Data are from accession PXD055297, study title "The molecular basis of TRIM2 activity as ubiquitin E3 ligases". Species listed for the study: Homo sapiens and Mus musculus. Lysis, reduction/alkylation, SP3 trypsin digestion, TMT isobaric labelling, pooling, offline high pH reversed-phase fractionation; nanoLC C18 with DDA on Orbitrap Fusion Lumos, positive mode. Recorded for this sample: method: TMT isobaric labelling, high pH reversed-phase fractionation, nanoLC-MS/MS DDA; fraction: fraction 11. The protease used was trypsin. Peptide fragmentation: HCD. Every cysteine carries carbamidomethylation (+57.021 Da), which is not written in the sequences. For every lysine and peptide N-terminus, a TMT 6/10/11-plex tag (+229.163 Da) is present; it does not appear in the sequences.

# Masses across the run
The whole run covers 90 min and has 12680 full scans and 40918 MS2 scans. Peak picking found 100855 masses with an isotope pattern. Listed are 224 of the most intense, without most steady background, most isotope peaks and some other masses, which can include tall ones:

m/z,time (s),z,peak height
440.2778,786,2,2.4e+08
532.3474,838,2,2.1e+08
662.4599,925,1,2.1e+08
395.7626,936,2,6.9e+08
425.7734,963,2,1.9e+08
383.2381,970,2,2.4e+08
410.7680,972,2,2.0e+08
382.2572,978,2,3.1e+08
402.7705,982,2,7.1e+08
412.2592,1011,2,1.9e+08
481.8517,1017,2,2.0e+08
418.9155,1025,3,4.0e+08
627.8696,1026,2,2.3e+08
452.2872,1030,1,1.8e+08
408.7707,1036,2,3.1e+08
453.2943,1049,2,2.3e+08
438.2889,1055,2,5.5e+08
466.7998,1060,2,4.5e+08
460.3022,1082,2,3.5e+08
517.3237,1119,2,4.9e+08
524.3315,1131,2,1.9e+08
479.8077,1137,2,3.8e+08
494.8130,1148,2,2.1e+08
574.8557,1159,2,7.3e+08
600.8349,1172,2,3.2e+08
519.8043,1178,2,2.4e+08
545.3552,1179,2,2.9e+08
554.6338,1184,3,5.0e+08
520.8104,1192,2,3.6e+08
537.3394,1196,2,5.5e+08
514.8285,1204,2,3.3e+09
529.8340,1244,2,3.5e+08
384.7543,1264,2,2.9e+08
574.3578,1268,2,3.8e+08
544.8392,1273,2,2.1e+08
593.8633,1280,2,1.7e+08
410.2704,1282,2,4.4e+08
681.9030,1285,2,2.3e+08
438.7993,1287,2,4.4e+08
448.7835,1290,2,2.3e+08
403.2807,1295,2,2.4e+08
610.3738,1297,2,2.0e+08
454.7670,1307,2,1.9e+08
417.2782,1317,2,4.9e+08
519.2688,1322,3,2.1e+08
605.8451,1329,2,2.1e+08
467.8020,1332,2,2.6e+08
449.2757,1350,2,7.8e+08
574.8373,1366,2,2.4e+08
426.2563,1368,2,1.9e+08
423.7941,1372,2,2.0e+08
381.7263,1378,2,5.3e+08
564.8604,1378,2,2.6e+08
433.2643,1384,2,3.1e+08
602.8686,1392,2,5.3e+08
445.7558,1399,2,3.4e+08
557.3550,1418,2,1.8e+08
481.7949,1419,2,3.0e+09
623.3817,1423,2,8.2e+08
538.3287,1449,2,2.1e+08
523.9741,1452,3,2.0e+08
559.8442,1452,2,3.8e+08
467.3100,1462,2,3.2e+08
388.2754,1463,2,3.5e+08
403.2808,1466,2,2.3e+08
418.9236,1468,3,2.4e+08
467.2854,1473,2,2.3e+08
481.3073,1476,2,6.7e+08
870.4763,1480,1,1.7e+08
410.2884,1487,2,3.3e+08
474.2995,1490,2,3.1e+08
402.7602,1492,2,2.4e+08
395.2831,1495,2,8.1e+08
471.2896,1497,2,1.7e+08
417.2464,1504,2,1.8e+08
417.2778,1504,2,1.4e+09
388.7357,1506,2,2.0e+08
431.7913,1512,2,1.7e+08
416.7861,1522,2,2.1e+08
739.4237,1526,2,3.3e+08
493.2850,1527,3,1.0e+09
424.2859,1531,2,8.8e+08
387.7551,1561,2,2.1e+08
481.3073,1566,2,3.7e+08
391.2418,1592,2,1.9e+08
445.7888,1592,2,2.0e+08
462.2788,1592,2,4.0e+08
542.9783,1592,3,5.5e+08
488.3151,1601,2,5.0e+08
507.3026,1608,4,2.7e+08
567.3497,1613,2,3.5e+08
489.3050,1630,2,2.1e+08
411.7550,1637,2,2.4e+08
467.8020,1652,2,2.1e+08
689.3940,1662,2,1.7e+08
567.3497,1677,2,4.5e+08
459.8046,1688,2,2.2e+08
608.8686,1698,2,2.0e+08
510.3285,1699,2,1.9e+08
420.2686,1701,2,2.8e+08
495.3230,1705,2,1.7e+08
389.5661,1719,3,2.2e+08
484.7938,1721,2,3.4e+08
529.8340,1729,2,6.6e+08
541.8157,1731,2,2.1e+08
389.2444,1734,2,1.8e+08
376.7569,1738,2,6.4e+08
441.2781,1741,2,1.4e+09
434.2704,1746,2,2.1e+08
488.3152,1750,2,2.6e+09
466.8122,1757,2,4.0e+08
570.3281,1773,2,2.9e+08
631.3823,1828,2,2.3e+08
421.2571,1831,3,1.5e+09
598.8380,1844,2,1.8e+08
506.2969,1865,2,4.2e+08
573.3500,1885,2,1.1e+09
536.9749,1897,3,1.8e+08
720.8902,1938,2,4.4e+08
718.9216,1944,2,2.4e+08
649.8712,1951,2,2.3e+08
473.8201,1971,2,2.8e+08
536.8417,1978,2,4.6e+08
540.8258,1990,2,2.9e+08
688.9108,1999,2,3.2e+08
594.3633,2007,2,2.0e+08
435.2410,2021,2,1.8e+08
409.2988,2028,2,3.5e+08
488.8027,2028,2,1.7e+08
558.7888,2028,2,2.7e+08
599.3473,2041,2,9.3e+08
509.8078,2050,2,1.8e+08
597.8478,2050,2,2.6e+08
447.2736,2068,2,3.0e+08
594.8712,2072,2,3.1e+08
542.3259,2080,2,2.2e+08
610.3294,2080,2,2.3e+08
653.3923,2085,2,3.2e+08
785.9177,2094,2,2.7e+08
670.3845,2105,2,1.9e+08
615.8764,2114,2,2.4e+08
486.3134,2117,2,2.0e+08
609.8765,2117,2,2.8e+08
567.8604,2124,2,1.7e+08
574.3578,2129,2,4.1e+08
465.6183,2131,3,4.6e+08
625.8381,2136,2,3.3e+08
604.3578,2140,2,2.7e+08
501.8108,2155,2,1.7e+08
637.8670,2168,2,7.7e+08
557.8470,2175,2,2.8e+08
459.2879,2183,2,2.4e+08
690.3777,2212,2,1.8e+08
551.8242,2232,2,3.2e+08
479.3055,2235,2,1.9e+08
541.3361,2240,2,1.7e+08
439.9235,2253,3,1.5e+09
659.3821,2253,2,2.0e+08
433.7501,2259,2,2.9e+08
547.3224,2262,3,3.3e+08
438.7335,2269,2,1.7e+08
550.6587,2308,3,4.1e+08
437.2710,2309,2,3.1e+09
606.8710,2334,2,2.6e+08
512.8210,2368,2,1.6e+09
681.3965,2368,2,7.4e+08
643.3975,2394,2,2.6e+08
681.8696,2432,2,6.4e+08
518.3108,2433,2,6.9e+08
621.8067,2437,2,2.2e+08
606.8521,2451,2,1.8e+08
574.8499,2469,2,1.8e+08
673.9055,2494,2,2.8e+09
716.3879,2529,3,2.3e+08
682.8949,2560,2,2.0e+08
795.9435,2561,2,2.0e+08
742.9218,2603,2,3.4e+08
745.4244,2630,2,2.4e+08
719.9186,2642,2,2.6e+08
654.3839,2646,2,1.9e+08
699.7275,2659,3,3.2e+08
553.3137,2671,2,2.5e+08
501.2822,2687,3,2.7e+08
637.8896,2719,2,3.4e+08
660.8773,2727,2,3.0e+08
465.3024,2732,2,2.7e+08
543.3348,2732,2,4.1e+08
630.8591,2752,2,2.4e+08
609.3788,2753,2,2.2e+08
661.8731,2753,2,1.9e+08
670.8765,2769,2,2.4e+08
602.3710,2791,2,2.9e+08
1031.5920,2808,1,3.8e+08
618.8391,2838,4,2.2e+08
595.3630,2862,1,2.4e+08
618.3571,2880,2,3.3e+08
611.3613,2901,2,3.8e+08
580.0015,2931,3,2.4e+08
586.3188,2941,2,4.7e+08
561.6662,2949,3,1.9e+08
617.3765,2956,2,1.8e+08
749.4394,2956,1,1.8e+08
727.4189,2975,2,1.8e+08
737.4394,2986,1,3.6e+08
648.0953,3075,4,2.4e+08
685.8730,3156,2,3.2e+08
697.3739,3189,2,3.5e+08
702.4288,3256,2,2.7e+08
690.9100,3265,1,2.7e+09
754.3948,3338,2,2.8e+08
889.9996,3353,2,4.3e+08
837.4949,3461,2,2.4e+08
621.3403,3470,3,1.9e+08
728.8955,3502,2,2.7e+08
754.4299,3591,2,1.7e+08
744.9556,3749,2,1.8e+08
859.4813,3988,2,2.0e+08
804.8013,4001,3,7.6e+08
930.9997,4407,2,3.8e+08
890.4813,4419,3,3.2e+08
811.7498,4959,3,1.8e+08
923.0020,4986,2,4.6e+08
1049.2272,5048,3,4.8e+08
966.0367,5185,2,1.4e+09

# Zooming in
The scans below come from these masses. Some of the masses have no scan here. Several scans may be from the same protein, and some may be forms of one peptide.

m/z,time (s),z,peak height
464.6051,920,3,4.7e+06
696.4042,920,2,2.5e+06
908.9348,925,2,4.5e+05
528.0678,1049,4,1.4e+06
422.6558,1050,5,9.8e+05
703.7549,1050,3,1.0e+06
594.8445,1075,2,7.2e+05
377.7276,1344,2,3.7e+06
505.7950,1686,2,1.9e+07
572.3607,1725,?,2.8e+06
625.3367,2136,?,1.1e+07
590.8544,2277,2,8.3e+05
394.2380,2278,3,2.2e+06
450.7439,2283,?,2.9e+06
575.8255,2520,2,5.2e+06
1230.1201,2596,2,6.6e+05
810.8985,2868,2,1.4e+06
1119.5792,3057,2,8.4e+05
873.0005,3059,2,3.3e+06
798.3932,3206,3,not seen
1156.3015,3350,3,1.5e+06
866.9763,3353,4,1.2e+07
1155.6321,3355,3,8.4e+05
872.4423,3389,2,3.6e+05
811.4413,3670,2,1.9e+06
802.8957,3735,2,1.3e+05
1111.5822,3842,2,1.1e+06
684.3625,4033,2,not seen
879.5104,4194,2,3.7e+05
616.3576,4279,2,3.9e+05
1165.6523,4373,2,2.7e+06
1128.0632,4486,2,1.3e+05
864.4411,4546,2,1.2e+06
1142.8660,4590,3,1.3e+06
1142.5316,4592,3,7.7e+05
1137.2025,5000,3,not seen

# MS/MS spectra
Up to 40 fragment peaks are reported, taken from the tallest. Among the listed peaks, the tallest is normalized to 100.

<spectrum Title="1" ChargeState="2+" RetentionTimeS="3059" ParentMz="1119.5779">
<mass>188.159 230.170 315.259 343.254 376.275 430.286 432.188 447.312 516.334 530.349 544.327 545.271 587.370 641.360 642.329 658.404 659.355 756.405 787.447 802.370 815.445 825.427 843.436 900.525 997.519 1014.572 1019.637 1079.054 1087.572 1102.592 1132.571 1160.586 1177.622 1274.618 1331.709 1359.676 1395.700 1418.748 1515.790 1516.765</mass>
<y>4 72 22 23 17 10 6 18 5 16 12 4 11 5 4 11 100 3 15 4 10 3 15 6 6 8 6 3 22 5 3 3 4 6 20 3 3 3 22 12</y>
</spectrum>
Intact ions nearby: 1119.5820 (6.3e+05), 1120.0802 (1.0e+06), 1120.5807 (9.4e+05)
Fragment ions: 376.275 y1 | 447.312 y2 | 1395.700 y10 | 343.254 b1 | 430.286 b2 | 544.327 b3 | 659.355 b4 | 756.405 b5 | 843.436 b6 | 997.519 b8 | 1160.586 b9 | 1274.618 b10 | 530.349 y3-CH4SO | 658.404 y4-CH4SO | 787.447 y5-CH4SO | 1014.572 y7-CH4SO | 1331.709 y10-CH4SO | 1418.748 y11-CH4SO | 1515.790 y12-CH4SO | 642.329 b4-NH3 | 825.427 b6-H2O | 315.259 a1 | 516.334 a3 | 815.445 a6 | 1087.572 precursor-CH4SO^2 | 432.188 internal PGYN | 545.271 internal PGYNI | 230.170 cleaved tag
Sequences that fit:
1. ISNDPSPGYNIEQM[+15.9949]AK	confident, 99%
Protein: tRNA N6-adenosine threonylcarbamoyltransferase (Osgep, Q8BWU5)

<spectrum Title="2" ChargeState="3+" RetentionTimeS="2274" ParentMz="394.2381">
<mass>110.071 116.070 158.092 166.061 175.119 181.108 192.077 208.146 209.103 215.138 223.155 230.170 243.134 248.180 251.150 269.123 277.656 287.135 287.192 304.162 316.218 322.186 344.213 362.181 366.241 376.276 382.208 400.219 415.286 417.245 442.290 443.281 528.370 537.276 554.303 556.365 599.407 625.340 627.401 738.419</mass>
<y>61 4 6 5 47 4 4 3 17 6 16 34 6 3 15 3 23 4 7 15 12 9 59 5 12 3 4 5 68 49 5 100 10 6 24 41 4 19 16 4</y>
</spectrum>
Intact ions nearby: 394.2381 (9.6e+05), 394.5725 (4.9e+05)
Fragment ions: 175.119 y1 | 304.162 y2 | 417.245 y3 | 554.303 y4 | 277.656 y4^2 | 625.340 y5 | 738.419 y6 | 287.192 b1 | 344.213 b2 | 443.281 b3 | 556.365 b4 | 627.401 b5 | 158.092 y1-NH3 | 287.135 y2-NH3 | 400.219 y3-NH3 | 537.276 y4-NH3 | 316.218 a2 | 415.286 a3 | 528.370 a4 | 599.407 a5 | 181.108 internal AH-CO | 209.103 internal AH | 215.138 internal LE-CO | 223.155 internal HL-CO | 243.134 internal LE | 251.150 internal HL | 322.186 internal LAH | 110.071 immonium H | 230.170 cleaved tag
Sequences that fit:
1. GGVLAHLER	confident, 99%
Protein: Centromere protein O (Cenpo, Q8K015)

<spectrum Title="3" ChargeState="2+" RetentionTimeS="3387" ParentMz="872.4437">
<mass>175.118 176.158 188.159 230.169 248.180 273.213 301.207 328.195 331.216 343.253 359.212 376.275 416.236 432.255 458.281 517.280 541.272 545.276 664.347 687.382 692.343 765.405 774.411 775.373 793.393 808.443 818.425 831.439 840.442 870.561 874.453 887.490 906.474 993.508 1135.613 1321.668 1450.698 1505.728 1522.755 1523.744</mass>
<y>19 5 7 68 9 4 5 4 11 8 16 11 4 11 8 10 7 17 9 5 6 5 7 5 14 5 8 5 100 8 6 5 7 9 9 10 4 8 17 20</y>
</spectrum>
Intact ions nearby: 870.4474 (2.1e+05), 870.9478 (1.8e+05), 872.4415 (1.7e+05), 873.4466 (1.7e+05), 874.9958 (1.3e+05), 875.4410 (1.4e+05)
Fragment ions: 175.118 y1 | 432.255 y4 | 359.212 b1 | 416.236 b2 | 545.276 b3 | 692.343 b4 | 793.393 b5 | 906.474 b6 | 993.508 b7 | 328.195 y3-NH3 | 687.382 y7-CH4SO | 774.411 y8-CH4SO | 887.490 y9-CH4SO | 1135.613 y11-CH4SO | 1321.668 y13-CH4SO | 775.373 b5-H2O | 331.216 a1 | 517.280 a3 | 664.347 a4 | 840.442 precursor-CH4SO^2 | 230.169 cleaved tag
Sequences that fit:
1. EGEFTLSAM[+15.9949]TSGIR	confident, 99%
Protein: Myosin phosphatase Rho-interacting protein (Mprip, P97434)

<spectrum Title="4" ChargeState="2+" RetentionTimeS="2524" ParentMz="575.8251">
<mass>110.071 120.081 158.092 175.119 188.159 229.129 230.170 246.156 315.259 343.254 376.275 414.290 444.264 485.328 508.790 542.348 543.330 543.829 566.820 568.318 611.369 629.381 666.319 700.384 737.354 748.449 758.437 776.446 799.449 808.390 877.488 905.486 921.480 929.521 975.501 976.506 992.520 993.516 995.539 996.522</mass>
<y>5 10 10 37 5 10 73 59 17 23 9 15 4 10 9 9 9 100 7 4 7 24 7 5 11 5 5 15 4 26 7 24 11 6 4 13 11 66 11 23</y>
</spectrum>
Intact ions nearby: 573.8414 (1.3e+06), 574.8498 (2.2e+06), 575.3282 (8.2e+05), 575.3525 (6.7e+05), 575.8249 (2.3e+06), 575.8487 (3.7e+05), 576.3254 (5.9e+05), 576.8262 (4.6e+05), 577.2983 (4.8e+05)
Fragment ions: none
Sequences that fit: not identified

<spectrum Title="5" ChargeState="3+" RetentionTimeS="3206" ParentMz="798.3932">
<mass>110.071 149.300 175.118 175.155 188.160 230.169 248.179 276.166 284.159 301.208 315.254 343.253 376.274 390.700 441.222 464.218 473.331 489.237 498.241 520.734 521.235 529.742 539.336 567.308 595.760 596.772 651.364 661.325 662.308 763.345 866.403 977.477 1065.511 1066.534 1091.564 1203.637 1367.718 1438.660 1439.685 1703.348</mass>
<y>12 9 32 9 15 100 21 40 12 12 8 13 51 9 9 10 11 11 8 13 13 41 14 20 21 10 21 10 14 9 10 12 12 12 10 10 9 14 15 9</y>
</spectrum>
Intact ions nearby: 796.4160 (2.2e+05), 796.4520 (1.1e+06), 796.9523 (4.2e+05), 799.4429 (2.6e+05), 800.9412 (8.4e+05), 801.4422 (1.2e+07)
Fragment ions: 175.118 y1 | 276.166 y2 | 662.308 y6 | 763.345 y7 | 977.477 y9 | 1203.637 y11 | 301.208 b1 | 567.308 b3 | 284.159 b3^2 | 529.742 b7^2 | 520.734 b7-H2O^2 | 521.235 b7-NH3^2 | 110.071 immonium H | 230.169 cleaved tag
Sequences that fit:
1. AEHM[+15.9949]ETNMLILTTPSSDTR selected as M+1	probable, 90%
2. AEHMETNM[+15.9949]LILTTPSSDTR selected as M+1	unlikely, 5%
Too few site-determining ions to place the modification firmly.
Protein: Myosin phosphatase Rho-interacting protein (Mprip, P97434)

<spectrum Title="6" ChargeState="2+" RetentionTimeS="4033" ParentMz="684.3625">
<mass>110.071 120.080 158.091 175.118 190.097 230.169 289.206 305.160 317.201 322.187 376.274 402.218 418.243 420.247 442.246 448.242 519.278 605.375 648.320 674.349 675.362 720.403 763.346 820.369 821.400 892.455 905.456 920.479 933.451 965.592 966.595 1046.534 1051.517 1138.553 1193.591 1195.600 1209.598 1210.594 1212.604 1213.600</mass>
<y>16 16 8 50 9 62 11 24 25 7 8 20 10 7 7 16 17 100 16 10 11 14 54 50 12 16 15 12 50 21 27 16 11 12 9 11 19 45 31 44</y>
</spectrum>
Fragment ions: 175.118 y1 | 322.187 y2 | 605.375 y5 | 720.403 y6 | 920.479 y8 | 1051.517 y9 | 317.201 b1 | 448.242 b2 | 519.278 b3 | 648.320 b4 | 763.346 b5 | 820.369 b6 | 933.451 b7 | 1046.534 b8 | 158.091 y1-NH3 | 305.160 y2-NH3 | 418.243 y3-NH3 | 289.206 a1 | 420.247 a2 | 905.456 a7 | 675.362 precursor-H2O^2 | 120.080 immonium F | 230.169 cleaved tag
Sequences that fit:
1. SMAEDGLLFR	confident, 99%
Protein: Cationic amino acid transporter 3 (Slc7a3, P70423)

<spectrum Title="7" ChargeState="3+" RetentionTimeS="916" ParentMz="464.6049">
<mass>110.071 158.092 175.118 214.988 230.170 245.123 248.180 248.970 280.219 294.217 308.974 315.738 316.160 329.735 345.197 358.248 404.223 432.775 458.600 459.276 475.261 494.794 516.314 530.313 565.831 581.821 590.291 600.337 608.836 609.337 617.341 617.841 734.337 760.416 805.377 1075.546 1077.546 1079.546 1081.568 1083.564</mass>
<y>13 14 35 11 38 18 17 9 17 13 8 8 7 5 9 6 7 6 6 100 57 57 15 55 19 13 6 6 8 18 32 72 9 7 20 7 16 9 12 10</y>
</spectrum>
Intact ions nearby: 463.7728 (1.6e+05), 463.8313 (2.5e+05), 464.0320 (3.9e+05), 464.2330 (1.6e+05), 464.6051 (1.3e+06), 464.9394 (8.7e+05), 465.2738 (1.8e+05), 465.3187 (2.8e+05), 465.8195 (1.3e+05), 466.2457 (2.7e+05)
Fragment ions: 175.118 y1 | 404.223 y4 | 475.261 y5 | 590.291 y6 | 734.337 y8 | 805.377 y9 | 294.217 b1^2 | 329.735 b2^2 | 358.248 b3^2 | 459.276 b5^2 | 494.794 b6^2 | 530.313 b7^2 | 565.831 b8^2 | 158.092 y1-NH3 | 245.123 y2-NH3 | 316.160 y3-NH3 | 600.337 b9-H2O^2 | 458.600 precursor-H2O^3 | 230.170 cleaved tag
Sequences that fit:
1. KAGSDAAASR	confident, 99%
Protein: Large ribosomal subunit protein eL6 (Rpl6, P47911)

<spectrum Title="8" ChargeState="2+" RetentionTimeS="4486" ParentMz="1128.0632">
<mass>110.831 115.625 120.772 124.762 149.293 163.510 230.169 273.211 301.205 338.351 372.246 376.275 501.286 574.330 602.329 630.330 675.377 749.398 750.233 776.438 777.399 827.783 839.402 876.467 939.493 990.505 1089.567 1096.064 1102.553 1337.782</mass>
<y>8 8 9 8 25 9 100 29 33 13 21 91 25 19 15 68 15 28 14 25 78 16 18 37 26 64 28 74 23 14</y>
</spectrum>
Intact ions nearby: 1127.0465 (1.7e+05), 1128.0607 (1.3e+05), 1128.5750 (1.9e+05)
Fragment ions: 376.275 y1 | 301.205 b1 | 372.246 b2 | 501.286 b3 | 630.330 b4 | 777.399 b5 | 876.467 b6 | 990.505 b7 | 1089.567 b8 | 776.438 y5-CH4SO | 939.493 y6-CH4SO | 1102.553 y7-CH4SO | 273.211 a1 | 602.329 a4 | 749.398 a5 | 1096.064 precursor-CH4SO^2 | 230.169 cleaved tag
Sequences that fit:
1. AAEEFVNVYYTTM[+15.9949]DK	probable, 90%
Protein: NTF2-related export protein 1 (Nxt1, Q9QZV9)

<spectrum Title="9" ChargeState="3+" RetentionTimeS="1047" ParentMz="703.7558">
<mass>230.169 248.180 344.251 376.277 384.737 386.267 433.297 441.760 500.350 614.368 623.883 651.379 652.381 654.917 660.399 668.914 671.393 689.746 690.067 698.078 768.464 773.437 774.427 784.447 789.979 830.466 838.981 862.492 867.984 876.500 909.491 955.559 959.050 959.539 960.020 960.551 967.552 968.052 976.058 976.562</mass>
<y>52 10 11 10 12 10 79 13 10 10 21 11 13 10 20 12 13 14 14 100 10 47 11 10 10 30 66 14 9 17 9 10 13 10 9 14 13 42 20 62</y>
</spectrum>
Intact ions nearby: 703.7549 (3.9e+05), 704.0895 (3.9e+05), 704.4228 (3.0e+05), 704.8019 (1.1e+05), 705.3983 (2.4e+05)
Fragment ions: 376.277 y1 | 433.297 y2 | 773.437 y5 | 614.368 y7^2 | 671.393 y8^2 | 784.447 y10^2 | 862.492 y11^2 | 386.267 b1 | 768.464 b4 | 384.737 b4^2 | 441.760 b5^2 | 668.914 b7^2 | 838.981 b10^2 | 660.399 b7-NH3^2 | 830.466 b10-NH3^2 | 698.078 precursor-NH3^3 | 230.169 cleaved tag
Sequences that fit:
1. RRPENPKPQDGK	confident, 99%
Protein: Y-box-binding protein 1 (Ybx1, P62960)

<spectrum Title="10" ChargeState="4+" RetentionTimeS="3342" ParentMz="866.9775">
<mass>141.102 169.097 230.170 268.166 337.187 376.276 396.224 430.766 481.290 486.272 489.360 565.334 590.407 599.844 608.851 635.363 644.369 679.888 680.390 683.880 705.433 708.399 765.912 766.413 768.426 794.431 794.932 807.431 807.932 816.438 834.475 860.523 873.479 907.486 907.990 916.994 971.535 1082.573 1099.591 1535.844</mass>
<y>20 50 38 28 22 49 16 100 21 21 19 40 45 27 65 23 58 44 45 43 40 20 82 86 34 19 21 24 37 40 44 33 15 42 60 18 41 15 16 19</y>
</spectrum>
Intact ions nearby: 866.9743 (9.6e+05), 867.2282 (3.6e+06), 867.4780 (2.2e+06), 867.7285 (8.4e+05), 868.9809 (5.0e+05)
Fragment ions: 376.276 y1 | 489.360 y2 | 590.407 y3 | 705.433 y4 | 834.475 y5 | 971.535 y6 | 486.272 y6^2 | 1099.591 y7 | 683.880 y10^2 | 860.523 b4 | 430.766 b4^2 | 481.290 b5^2 | 565.334 b7^2 | 608.851 b8^2 | 644.369 b9^2 | 679.888 b10^2 | 708.399 b11^2 | 765.912 b12^2 | 816.438 b13^2 | 1082.573 y7-NH3 | 807.431 b13-H2O^2 | 141.102 internal PA-CO | 169.097 internal PA | 268.166 internal VPA | 337.187 internal PAPA | 396.224 internal PAVQ | 230.170 cleaved tag | 680.390 b10^2 M+1 | 766.413 b12^2 M+1 | 807.932 b13-H2O^2 M+1
Sequences that fit:
1. TKGDTPASAAGDTLSVPAPAVQHEDTIK	confident, 99%
Protein: a variant or close relative of MICOS complex subunit Mic60 (Immt, Q8CAQ8)

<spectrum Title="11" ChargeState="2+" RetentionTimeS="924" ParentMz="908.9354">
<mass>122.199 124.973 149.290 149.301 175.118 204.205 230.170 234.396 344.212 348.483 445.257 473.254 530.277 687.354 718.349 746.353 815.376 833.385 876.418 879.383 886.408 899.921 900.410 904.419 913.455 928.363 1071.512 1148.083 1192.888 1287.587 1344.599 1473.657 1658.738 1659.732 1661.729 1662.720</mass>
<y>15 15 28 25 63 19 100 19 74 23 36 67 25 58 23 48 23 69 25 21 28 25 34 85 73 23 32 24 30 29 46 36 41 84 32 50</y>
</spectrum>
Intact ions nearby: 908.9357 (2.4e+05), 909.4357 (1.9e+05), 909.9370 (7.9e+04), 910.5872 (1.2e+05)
Fragment ions: 175.118 y1 | 687.354 y6 | 913.455 y8 | 1071.512 y10 | 1287.587 y12 | 1344.599 y13 | 1473.657 y14 | 344.212 b1 | 473.254 b2 | 530.277 b3 | 746.353 b5 | 833.385 b6 | 904.419 b7 | 815.376 b6-H2O | 886.408 b7-H2O | 445.257 a2 | 876.418 a7 | 899.921 precursor-H2O^2 | 900.410 precursor-NH3^2 | 230.170 cleaved tag
Sequences that fit:
1. NEGSESAPEGQAQQR	confident, 99%
Protein: Y-box-binding protein 1 (Ybx1, P62960)

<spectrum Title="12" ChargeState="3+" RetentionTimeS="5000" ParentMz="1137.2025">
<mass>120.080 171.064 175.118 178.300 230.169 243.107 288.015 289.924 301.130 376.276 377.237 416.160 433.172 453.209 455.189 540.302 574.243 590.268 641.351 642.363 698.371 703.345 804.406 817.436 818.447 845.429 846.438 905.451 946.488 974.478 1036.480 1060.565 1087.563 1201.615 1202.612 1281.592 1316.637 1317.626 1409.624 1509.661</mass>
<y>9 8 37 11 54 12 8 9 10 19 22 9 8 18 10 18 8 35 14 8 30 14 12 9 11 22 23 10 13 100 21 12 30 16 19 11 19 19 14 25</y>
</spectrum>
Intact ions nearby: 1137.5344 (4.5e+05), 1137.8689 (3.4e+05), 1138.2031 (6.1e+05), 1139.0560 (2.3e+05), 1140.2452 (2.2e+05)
Fragment ions: 175.118 y1 | 453.209 y3 | 590.268 y4 | 703.345 y5 | 804.406 y6 | 905.451 y7 | 1036.480 y8 | 1509.661 y12 | 377.237 b1 | 540.302 b2 | 641.351 b3 | 698.371 b4 | 845.429 b5 | 974.478 b6 | 1087.563 b7 | 1201.615 b8 | 1316.637 b9 | 946.488 a6 | 243.107 internal GNA | 301.130 internal HY | 120.080 immonium F | 230.169 cleaved tag | 846.438 b5 M+1 | 1202.612 b8 M+1
Sequences that fit:
1. FYTGFEINDQTGNALTENEMTTIHYDR	confident, 99%
Protein: RNA helicase aquarius (Aqr, Q8CFQ3)

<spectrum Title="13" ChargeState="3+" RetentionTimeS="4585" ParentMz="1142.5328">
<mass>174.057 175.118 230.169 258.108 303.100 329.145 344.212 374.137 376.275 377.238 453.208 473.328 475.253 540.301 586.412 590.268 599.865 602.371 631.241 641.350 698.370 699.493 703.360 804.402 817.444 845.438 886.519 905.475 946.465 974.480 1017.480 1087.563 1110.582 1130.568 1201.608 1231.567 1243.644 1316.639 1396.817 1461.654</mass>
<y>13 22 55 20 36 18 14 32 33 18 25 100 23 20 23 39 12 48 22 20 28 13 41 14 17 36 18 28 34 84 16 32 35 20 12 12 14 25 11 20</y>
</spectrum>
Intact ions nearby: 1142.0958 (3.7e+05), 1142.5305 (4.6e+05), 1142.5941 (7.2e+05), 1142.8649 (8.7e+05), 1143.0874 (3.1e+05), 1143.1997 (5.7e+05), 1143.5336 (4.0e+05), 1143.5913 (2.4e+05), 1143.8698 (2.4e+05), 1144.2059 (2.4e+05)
Against scan 12, the neutral mass is about 15.99 Da heavier. Recurring here: scan 12's b6, b7, b8, b9, y1, y3, y4 and y6.
Fragment ions: 175.118 y1 | 453.208 y3 | 590.268 y4 | 804.402 y6 | 377.238 b1 | 540.301 b2 | 641.350 b3 | 698.370 b4 | 845.438 b5 | 974.480 b6 | 1087.563 b7 | 1201.608 b8 | 1316.639 b9 | 1231.567 y10-CH4SO | 1461.654 y12-CH4SO | 817.444 a5 | 230.169 cleaved tag
Sequences that fit:
1. FYTGFEINDQTGNALTENEM[+15.9949]TTIHYDR	confident, 99%
Protein: RNA helicase aquarius (Aqr, Q8CFQ3)

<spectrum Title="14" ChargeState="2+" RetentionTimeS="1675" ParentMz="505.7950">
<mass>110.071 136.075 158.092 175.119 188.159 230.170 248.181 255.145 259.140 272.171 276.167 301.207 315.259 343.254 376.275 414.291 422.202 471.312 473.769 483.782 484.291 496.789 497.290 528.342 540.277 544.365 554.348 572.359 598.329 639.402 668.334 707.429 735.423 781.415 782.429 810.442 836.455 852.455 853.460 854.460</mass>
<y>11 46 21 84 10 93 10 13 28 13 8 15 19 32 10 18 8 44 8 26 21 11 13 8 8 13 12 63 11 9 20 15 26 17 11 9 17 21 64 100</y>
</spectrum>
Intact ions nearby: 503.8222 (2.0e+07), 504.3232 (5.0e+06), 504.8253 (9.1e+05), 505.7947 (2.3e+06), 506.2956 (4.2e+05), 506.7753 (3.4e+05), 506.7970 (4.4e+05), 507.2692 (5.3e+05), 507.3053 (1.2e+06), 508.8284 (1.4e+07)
Fragment ions: none
Sequences that fit: not identified

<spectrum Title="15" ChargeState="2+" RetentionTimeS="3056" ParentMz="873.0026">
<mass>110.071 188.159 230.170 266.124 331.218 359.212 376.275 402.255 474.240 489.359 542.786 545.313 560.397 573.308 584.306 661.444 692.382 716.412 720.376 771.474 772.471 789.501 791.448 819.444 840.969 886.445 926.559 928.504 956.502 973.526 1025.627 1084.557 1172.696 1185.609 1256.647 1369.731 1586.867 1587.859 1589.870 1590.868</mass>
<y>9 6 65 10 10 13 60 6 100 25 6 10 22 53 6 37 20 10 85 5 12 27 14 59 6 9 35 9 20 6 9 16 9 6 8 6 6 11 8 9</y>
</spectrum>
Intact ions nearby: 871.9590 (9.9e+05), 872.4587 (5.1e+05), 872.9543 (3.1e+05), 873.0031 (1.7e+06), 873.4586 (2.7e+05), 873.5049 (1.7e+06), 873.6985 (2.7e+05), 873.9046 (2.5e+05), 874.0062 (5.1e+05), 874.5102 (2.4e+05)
Fragment ions: 376.275 y1 | 489.359 y2 | 560.397 y3 | 661.444 y4 | 789.501 y5 | 926.559 y6 | 1025.627 y7 | 1172.696 y8 | 359.212 b1 | 474.240 b2 | 573.308 b3 | 720.376 b4 | 819.444 b5 | 956.502 b6 | 1084.557 b7 | 542.786 b7^2 | 1185.609 b8 | 1256.647 b9 | 1369.731 b10 | 772.471 y5-NH3 | 584.306 b8-H2O^2 | 331.218 a1 | 545.313 a3 | 692.382 a4 | 791.448 a5 | 928.504 a6 | 266.124 internal HQ | 110.071 immonium H | 230.170 cleaved tag
Sequences that fit:
1. EDVFVHQTAIK	confident, 99%
Protein: Y-box-binding protein 1 (Ybx1, P62960) (or a close relative)

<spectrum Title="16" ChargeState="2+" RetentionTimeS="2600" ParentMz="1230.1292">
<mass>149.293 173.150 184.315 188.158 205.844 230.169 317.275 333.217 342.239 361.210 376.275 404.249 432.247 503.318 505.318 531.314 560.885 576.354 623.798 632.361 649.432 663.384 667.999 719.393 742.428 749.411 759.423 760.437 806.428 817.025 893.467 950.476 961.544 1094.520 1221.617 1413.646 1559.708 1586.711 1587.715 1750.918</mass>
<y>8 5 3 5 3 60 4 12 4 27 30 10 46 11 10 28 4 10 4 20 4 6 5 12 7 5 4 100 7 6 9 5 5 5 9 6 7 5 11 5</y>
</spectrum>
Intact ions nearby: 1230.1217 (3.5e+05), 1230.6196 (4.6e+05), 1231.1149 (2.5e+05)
Fragment ions: 376.275 y1 | 505.318 y2 | 576.354 y3 | 663.384 y4 | 760.437 y5 | 361.210 b1 | 432.247 b2 | 531.314 b3 | 632.361 b4 | 719.393 b5 | 806.428 b6 | 950.476 b8 | 1586.711 b16 | 742.428 y5-H2O | 333.217 a1 | 404.249 a2 | 503.318 a3 | 230.169 cleaved tag
Sequences that fit:
1. MAVTSSSGGSSGSSSSIPSAEK	probable, 90%
Protein: Myosin phosphatase Rho-interacting protein (Mprip, P97434)

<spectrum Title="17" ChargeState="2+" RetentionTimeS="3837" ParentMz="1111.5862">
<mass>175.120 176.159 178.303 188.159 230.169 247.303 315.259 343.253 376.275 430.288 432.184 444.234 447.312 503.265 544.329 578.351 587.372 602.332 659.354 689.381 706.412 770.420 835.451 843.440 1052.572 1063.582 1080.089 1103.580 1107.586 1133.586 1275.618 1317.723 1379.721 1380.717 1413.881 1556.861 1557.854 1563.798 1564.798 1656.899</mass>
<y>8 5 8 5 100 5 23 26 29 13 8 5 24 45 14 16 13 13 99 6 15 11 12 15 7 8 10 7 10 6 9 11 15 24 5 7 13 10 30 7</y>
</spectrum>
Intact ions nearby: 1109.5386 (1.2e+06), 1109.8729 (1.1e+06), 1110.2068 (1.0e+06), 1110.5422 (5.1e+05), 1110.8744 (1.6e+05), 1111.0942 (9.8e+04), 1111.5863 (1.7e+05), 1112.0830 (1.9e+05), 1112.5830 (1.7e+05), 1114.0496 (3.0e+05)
Against scan 1, the neutral mass is about 15.98 Da lighter. Recurring here: scan 1's b1, b2, b3, b4, b6, y1 and y2. Shifted by that mass: scan 1's y10 to 1379.721.
Fragment ions: 376.275 y1 | 447.312 y2 | 578.351 y3 | 706.412 y4 | 835.451 y5 | 1379.721 y10 | 1563.798 y12 | 343.253 b1 | 430.288 b2 | 544.329 b3 | 659.354 b4 | 843.440 b6 | 689.381 y4-NH3 | 315.259 a1 | 432.184 internal PGYN | 230.169 cleaved tag | 1380.717 y10 M+1
Sequences that fit:
1. ISNDPSPGYNIEQMAK	probable, 90%
Protein: tRNA N6-adenosine threonylcarbamoyltransferase (Osgep, Q8BWU5)

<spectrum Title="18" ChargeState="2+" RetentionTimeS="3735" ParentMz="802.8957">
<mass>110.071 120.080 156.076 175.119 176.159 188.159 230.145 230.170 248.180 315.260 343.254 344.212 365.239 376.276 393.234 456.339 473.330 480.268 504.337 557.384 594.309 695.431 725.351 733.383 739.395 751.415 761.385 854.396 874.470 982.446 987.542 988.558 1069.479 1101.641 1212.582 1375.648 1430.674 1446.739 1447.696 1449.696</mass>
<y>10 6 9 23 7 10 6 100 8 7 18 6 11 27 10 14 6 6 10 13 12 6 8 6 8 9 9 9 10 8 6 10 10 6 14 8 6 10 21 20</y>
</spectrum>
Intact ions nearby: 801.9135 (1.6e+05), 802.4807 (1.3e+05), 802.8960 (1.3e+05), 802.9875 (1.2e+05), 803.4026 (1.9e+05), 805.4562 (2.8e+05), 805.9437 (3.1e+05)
Fragment ions: 175.119 y1 | 751.415 y6 | 1212.582 y10 | 393.234 b1 | 480.268 b2 | 594.309 b3 | 725.351 b4 | 854.396 b5 | 982.446 b6 | 1069.479 b7 | 1430.674 b10 | 365.239 a1 | 120.080 immonium F | 230.170 cleaved tag
Sequences that fit:
1. YSNMEQSLFTR	probable, 90%
Protein: RNA helicase aquarius (Aqr, Q8CFQ3)

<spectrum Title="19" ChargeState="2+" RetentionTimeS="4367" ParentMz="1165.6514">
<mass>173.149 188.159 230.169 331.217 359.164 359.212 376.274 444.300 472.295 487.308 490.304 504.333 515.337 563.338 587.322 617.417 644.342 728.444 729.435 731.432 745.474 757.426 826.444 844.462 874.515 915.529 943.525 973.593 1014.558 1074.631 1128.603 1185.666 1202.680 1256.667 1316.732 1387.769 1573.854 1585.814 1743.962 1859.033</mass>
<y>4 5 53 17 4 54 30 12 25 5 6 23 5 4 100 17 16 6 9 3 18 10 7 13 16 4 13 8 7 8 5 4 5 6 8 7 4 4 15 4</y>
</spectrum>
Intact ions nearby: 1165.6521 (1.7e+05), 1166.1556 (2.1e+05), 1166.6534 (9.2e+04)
Fragment ions: none
Sequences that fit: unassigned

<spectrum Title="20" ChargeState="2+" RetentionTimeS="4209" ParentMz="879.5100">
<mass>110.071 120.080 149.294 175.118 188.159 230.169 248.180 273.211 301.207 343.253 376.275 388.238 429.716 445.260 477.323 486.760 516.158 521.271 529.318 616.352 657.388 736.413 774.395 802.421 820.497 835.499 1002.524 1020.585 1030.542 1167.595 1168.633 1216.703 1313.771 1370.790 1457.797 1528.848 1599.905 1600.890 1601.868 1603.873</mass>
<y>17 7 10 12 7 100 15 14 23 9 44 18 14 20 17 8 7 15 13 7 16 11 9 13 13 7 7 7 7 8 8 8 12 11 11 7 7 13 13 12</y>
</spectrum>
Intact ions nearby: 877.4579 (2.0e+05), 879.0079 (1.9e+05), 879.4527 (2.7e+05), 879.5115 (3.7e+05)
Fragment ions: none
Sequences that fit: none found

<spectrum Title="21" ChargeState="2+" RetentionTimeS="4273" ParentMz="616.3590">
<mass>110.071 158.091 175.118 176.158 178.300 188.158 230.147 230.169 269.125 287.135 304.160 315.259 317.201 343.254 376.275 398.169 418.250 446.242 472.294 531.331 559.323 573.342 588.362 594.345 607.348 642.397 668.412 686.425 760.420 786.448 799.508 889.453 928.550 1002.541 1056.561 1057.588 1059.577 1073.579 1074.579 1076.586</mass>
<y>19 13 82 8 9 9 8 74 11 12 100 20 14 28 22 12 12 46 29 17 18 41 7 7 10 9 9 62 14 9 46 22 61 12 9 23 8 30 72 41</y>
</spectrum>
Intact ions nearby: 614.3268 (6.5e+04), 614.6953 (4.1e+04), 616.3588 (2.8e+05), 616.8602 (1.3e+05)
Fragment ions: 175.118 y1 | 304.160 y2 | 760.420 y6 | 889.453 y7 | 343.254 b1 | 472.294 b2 | 573.342 b3 | 686.425 b4 | 799.508 b5 | 928.550 b6 | 1057.588 b7 | 158.091 y1-NH3 | 287.135 y2-NH3 | 668.412 b4-H2O | 315.259 a1 | 607.348 precursor-H2O^2 | 230.169 cleaved tag
Sequences that fit:
1. LETLLEER	likely, 65%
2. IETLIEER	unlikely, 30%
Mass alone cannot separate the I and L versions.
Protein: Glutamate receptor ionotropic, NMDA 1 (Grin1, P35438) (or a close relative)

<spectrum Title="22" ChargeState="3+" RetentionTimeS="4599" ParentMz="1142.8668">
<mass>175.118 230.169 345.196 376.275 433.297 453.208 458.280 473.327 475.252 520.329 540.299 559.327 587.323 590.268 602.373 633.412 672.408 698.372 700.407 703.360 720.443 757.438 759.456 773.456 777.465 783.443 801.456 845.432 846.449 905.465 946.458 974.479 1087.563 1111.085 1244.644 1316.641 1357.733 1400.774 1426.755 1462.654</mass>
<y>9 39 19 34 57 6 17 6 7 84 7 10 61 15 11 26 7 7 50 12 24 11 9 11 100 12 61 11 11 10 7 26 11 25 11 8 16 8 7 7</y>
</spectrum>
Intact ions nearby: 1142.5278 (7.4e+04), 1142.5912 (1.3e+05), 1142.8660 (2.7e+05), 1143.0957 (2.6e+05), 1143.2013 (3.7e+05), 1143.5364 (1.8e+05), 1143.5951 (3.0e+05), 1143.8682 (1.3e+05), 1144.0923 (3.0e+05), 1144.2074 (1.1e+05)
Fragment ions: 175.118 y1 | 453.208 y3 | 590.268 y4 | 703.360 y5 | 540.299 b2 | 698.372 b4 | 845.432 b5 | 974.479 b6 | 1087.563 b7 | 1316.641 b9 | 230.169 cleaved tag
Sequences that fit:
1. FYTGFEINDQTGNALTENEM[+15.9949]TTIHYDR selected as M+1	probable, 90%
Protein: RNA helicase aquarius (Aqr, Q8CFQ3)

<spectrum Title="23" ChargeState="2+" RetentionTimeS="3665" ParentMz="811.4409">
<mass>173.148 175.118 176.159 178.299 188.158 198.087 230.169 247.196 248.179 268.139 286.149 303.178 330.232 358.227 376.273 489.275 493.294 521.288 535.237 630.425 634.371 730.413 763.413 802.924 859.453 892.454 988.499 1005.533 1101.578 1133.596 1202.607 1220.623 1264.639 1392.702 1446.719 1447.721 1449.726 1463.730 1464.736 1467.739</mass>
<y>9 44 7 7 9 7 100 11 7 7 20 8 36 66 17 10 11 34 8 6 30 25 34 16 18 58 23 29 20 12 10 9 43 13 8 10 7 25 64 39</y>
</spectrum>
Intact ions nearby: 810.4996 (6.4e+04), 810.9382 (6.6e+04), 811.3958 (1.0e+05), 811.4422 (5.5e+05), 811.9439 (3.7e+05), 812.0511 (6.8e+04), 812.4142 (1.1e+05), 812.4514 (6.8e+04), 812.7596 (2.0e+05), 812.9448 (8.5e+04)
Fragment ions: 175.118 y1 | 303.178 y2 | 489.275 y4 | 730.413 y6 | 859.453 y7 | 988.499 y8 | 1101.578 y9 | 1264.639 y10 | 358.227 b1 | 521.288 b2 | 634.371 b3 | 763.413 b4 | 892.454 b5 | 1005.533 b6 | 1133.596 b7 | 1220.623 b8 | 286.149 y2-NH3 | 1202.607 b8-H2O | 330.232 a1 | 493.294 a2 | 802.924 precursor-NH3^2 | 535.237 internal YLEE | 230.169 cleaved tag
Sequences that fit:
1. QYLEELQSVQR	confident, 99%
Protein: Myosin phosphatase Rho-interacting protein (Mprip, P97434)

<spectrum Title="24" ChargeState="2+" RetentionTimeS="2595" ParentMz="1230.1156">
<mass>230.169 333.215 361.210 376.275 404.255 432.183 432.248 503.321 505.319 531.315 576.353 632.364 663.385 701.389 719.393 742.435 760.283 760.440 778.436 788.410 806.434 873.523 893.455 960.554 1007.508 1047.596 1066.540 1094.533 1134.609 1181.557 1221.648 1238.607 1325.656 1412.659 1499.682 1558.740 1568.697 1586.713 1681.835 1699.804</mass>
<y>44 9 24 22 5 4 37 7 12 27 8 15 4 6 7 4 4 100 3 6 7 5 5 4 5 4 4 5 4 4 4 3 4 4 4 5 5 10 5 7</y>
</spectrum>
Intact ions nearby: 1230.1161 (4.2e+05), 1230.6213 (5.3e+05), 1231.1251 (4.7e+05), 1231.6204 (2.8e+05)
Same precursor as scan 16 and at about the same time. Shared peaks include that scan's b5, b6, b16, y1, y2, y3, y4 and y5.
Fragment ions: 376.275 y1 | 505.319 y2 | 576.353 y3 | 663.385 y4 | 760.440 y5 | 873.523 y6 | 960.554 y7 | 1047.596 y8 | 1134.609 y9 | 1221.648 y10 | 361.210 b1 | 432.248 b2 | 531.315 b3 | 632.364 b4 | 719.393 b5 | 806.434 b6 | 893.455 b7 | 1007.508 b9 | 1094.533 b10 | 1181.557 b11 | 1412.659 b14 | 1499.682 b15 | 1586.713 b16 | 1699.804 b17 | 742.435 y5-H2O | 701.389 b5-H2O | 788.410 b6-H2O | 1568.697 b16-H2O | 333.215 a1 | 404.255 a2 | 503.321 a3 | 778.436 a6 | 1066.540 a10 | 230.169 cleaved tag
Sequences that fit:
1. MAVTSSSGGSSGSSSSIPSAEK	confident, 99%
Protein: Myosin phosphatase Rho-interacting protein (Mprip, P97434)

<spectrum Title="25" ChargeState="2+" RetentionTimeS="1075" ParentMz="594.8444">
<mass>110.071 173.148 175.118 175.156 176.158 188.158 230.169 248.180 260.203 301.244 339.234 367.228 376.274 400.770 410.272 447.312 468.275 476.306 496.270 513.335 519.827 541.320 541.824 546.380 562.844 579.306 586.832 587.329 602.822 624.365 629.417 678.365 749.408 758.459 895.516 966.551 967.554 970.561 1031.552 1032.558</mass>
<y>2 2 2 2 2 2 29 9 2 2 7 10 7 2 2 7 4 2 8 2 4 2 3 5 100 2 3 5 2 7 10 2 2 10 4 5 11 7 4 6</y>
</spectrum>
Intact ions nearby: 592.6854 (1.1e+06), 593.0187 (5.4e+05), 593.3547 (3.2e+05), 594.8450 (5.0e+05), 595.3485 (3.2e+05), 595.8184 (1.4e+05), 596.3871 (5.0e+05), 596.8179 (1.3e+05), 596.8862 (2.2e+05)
Fragment ions: none
Sequences that fit: not identified

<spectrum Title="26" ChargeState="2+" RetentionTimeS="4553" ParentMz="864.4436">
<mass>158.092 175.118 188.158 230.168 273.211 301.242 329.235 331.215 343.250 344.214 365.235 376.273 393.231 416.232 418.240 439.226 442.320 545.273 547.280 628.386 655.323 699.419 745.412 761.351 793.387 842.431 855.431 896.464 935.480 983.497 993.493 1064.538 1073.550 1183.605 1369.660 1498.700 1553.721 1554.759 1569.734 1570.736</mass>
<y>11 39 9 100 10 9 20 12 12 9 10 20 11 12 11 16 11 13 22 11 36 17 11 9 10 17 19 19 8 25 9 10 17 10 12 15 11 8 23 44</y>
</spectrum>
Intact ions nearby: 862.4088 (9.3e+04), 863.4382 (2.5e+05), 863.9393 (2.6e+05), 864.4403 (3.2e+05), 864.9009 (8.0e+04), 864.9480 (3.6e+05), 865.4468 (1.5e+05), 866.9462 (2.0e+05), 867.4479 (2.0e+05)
Against scan 3, this peptide measures about 16.00 Da lighter. Shared peaks include that scan's b2, b3, b5, b7 and y1.
Fragment ions: 175.118 y1 | 1183.605 y11 | 1369.660 y13 | 416.232 b2 | 545.273 b3 | 793.387 b5 | 993.493 b7 | 1064.538 b8 | 158.092 y1-NH3 | 331.215 a1 | 855.431 precursor-H2O^2 | 230.168 cleaved tag
Sequences that fit:
1. EGEFTLSAMTSGIR	confident, 99%
Protein: Myosin phosphatase Rho-interacting protein (Mprip, P97434)

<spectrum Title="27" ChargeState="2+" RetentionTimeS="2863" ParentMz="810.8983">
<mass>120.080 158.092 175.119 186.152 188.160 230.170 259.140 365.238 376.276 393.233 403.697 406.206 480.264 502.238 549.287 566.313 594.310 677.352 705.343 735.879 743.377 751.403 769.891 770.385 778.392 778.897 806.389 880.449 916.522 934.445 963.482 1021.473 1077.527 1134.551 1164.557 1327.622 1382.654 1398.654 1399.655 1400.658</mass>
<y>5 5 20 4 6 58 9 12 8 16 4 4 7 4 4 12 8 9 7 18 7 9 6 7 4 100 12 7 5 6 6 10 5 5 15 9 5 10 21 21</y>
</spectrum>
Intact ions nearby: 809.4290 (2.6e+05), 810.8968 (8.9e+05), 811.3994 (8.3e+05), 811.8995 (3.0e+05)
Relative to scan 18, this peptide measures about 16.01 Da heavier. The peaks in common include scan 18's b1, b2, b3, y1 and y6.
Fragment ions: 175.119 y1 | 751.403 y6 | 880.449 y7 | 393.233 b1 | 480.264 b2 | 594.310 b3 | 158.092 y1-NH3 | 259.140 y2-NH3 | 406.206 y3-NH3 | 963.482 y8-CH4SO | 1077.527 y9-CH4SO | 1164.557 y10-CH4SO | 806.389 b5-CH4SO | 934.445 b6-CH4SO | 1021.473 b7-CH4SO | 1327.622 b9-H2O | 365.238 a1 | 566.313 a3 | 778.897 precursor-CH4SO^2 | 120.080 immonium F | 230.170 cleaved tag
Sequences that fit:
1. YSNM[+15.9949]EQSLFTR	confident, 99%
Protein: RNA helicase aquarius (Aqr, Q8CFQ3)

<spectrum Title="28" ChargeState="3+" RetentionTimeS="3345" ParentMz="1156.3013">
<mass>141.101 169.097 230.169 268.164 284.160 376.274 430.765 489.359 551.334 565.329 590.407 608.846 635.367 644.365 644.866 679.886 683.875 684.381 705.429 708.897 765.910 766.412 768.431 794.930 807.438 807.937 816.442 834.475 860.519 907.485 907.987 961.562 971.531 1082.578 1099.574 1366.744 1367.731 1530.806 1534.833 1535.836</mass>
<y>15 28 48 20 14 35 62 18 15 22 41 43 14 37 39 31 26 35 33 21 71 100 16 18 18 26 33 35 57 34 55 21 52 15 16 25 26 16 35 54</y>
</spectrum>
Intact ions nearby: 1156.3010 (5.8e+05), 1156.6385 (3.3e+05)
Fragment ions: 376.274 y1 | 489.359 y2 | 590.407 y3 | 705.429 y4 | 834.475 y5 | 971.531 y6 | 1099.574 y7 | 1366.744 y10 | 683.875 y10^2 | 1534.833 y12 | 860.519 b4 | 430.765 b4^2 | 961.562 b5 | 565.329 b7^2 | 608.846 b8^2 | 644.365 b9^2 | 679.886 b10^2 | 1530.806 b12 | 765.910 b12^2 | 816.442 b13^2 | 1082.578 y7-NH3 | 635.367 b9-H2O^2 | 807.438 b13-H2O^2 | 907.485 b15-H2O^2 | 907.987 b15-NH3^2 | 141.101 internal PA-CO | 169.097 internal PA | 268.164 internal VPA | 284.160 internal SVP | 230.169 cleaved tag | 644.866 b9^2 M+1 | 684.381 y10^2 M+1 | 766.412 b12^2 M+1 | 807.937 b13-H2O^2 M+1 | 1535.836 y12 M+1
Sequences that fit:
1. TKGDTPASAAGDTLSVPAPAVQHEDTIK selected as M+2	confident, 99%
Protein: a variant or close relative of MICOS complex subunit Mic60 (Immt, Q8CAQ8)

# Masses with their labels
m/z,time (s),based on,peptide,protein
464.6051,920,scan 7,KAGSDAAASR,Rpl6
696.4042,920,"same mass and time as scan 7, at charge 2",KAGSDAAASR,Rpl6
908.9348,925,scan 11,NEGSESAPEGQAQQR,Ybx1
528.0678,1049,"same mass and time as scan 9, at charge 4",RRPENPKPQDGK,Ybx1
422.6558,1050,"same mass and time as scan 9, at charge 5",RRPENPKPQDGK,Ybx1
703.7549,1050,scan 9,RRPENPKPQDGK,Ybx1
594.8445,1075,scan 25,unknown,-
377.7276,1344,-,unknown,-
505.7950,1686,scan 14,unknown,-
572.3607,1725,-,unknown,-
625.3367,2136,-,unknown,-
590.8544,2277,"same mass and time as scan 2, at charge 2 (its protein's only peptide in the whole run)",GGVLAHLER,Cenpo (rests on one peptide)
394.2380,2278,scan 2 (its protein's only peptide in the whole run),GGVLAHLER,Cenpo (rests on one peptide)
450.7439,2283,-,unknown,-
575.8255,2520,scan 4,unknown,-
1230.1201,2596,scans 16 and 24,MAVTSSSGGSSGSSSSIPSAEK,Mprip
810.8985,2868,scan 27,YSNM[+15.9949]EQSLFTR,Aqr
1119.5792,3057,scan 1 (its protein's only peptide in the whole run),ISNDPSPGYNIEQM[+15.9949]AK,Osgep (rests on one peptide)
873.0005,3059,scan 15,EDVFVHQTAIK,Ybx1 (or a close relative)
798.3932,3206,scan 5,AEHM[+15.9949]ETNMLILTTPSSDTR selected as M+1 (site uncertain),Mprip
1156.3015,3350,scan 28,TKGDTPASAAGDTLSVPAPAVQHEDTIK selected as M+2,a variant or close relative of Immt
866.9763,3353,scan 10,TKGDTPASAAGDTLSVPAPAVQHEDTIK,a variant or close relative of Immt
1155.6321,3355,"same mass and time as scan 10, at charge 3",TKGDTPASAAGDTLSVPAPAVQHEDTIK,a variant or close relative of Immt
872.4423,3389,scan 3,EGEFTLSAM[+15.9949]TSGIR,Mprip
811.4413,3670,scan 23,QYLEELQSVQR,Mprip
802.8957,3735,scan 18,YSNMEQSLFTR,Aqr
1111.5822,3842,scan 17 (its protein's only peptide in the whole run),ISNDPSPGYNIEQMAK,Osgep (rests on one peptide)
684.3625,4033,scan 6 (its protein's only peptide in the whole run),SMAEDGLLFR,Slc7a3 (rests on one peptide)
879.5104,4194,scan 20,unknown,-
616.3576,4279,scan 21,LETLLEER (I or L uncertain),Grin1 (or a close relative)
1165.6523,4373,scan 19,unknown,-
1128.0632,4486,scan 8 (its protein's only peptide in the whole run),AAEEFVNVYYTTM[+15.9949]DK,Nxt1 (rests on one peptide)
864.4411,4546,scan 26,EGEFTLSAMTSGIR,Mprip
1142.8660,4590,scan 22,FYTGFEINDQTGNALTENEM[+15.9949]TTIHYDR selected as M+1,Aqr
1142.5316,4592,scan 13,FYTGFEINDQTGNALTENEM[+15.9949]TTIHYDR,Aqr
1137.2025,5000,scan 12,FYTGFEINDQTGNALTENEMTTIHYDR,Aqr

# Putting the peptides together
- Scans 3, 5, 16, 23, 24 and 26: 4 peptides of Myosin phosphatase Rho-interacting protein (Mprip, P97434). These scans cover residues 175-196, 315-333, 457-470 and 807-817 of its 1024 residues.
- Scans 9, 11 and 15: 3 peptides of Y-box-binding protein 1 (Ybx1, P62960). These scans cover residues 80-90, 169-183 and 288-299 of its 322 residues. 1 of the peptides could also come from a close relative.
- Scans 12, 13, 18, 22 and 27: 2 peptides of RNA helicase aquarius (Aqr, Q8CFQ3). These scans cover residues 307-333 and 1116-1126 of its 1481 residues.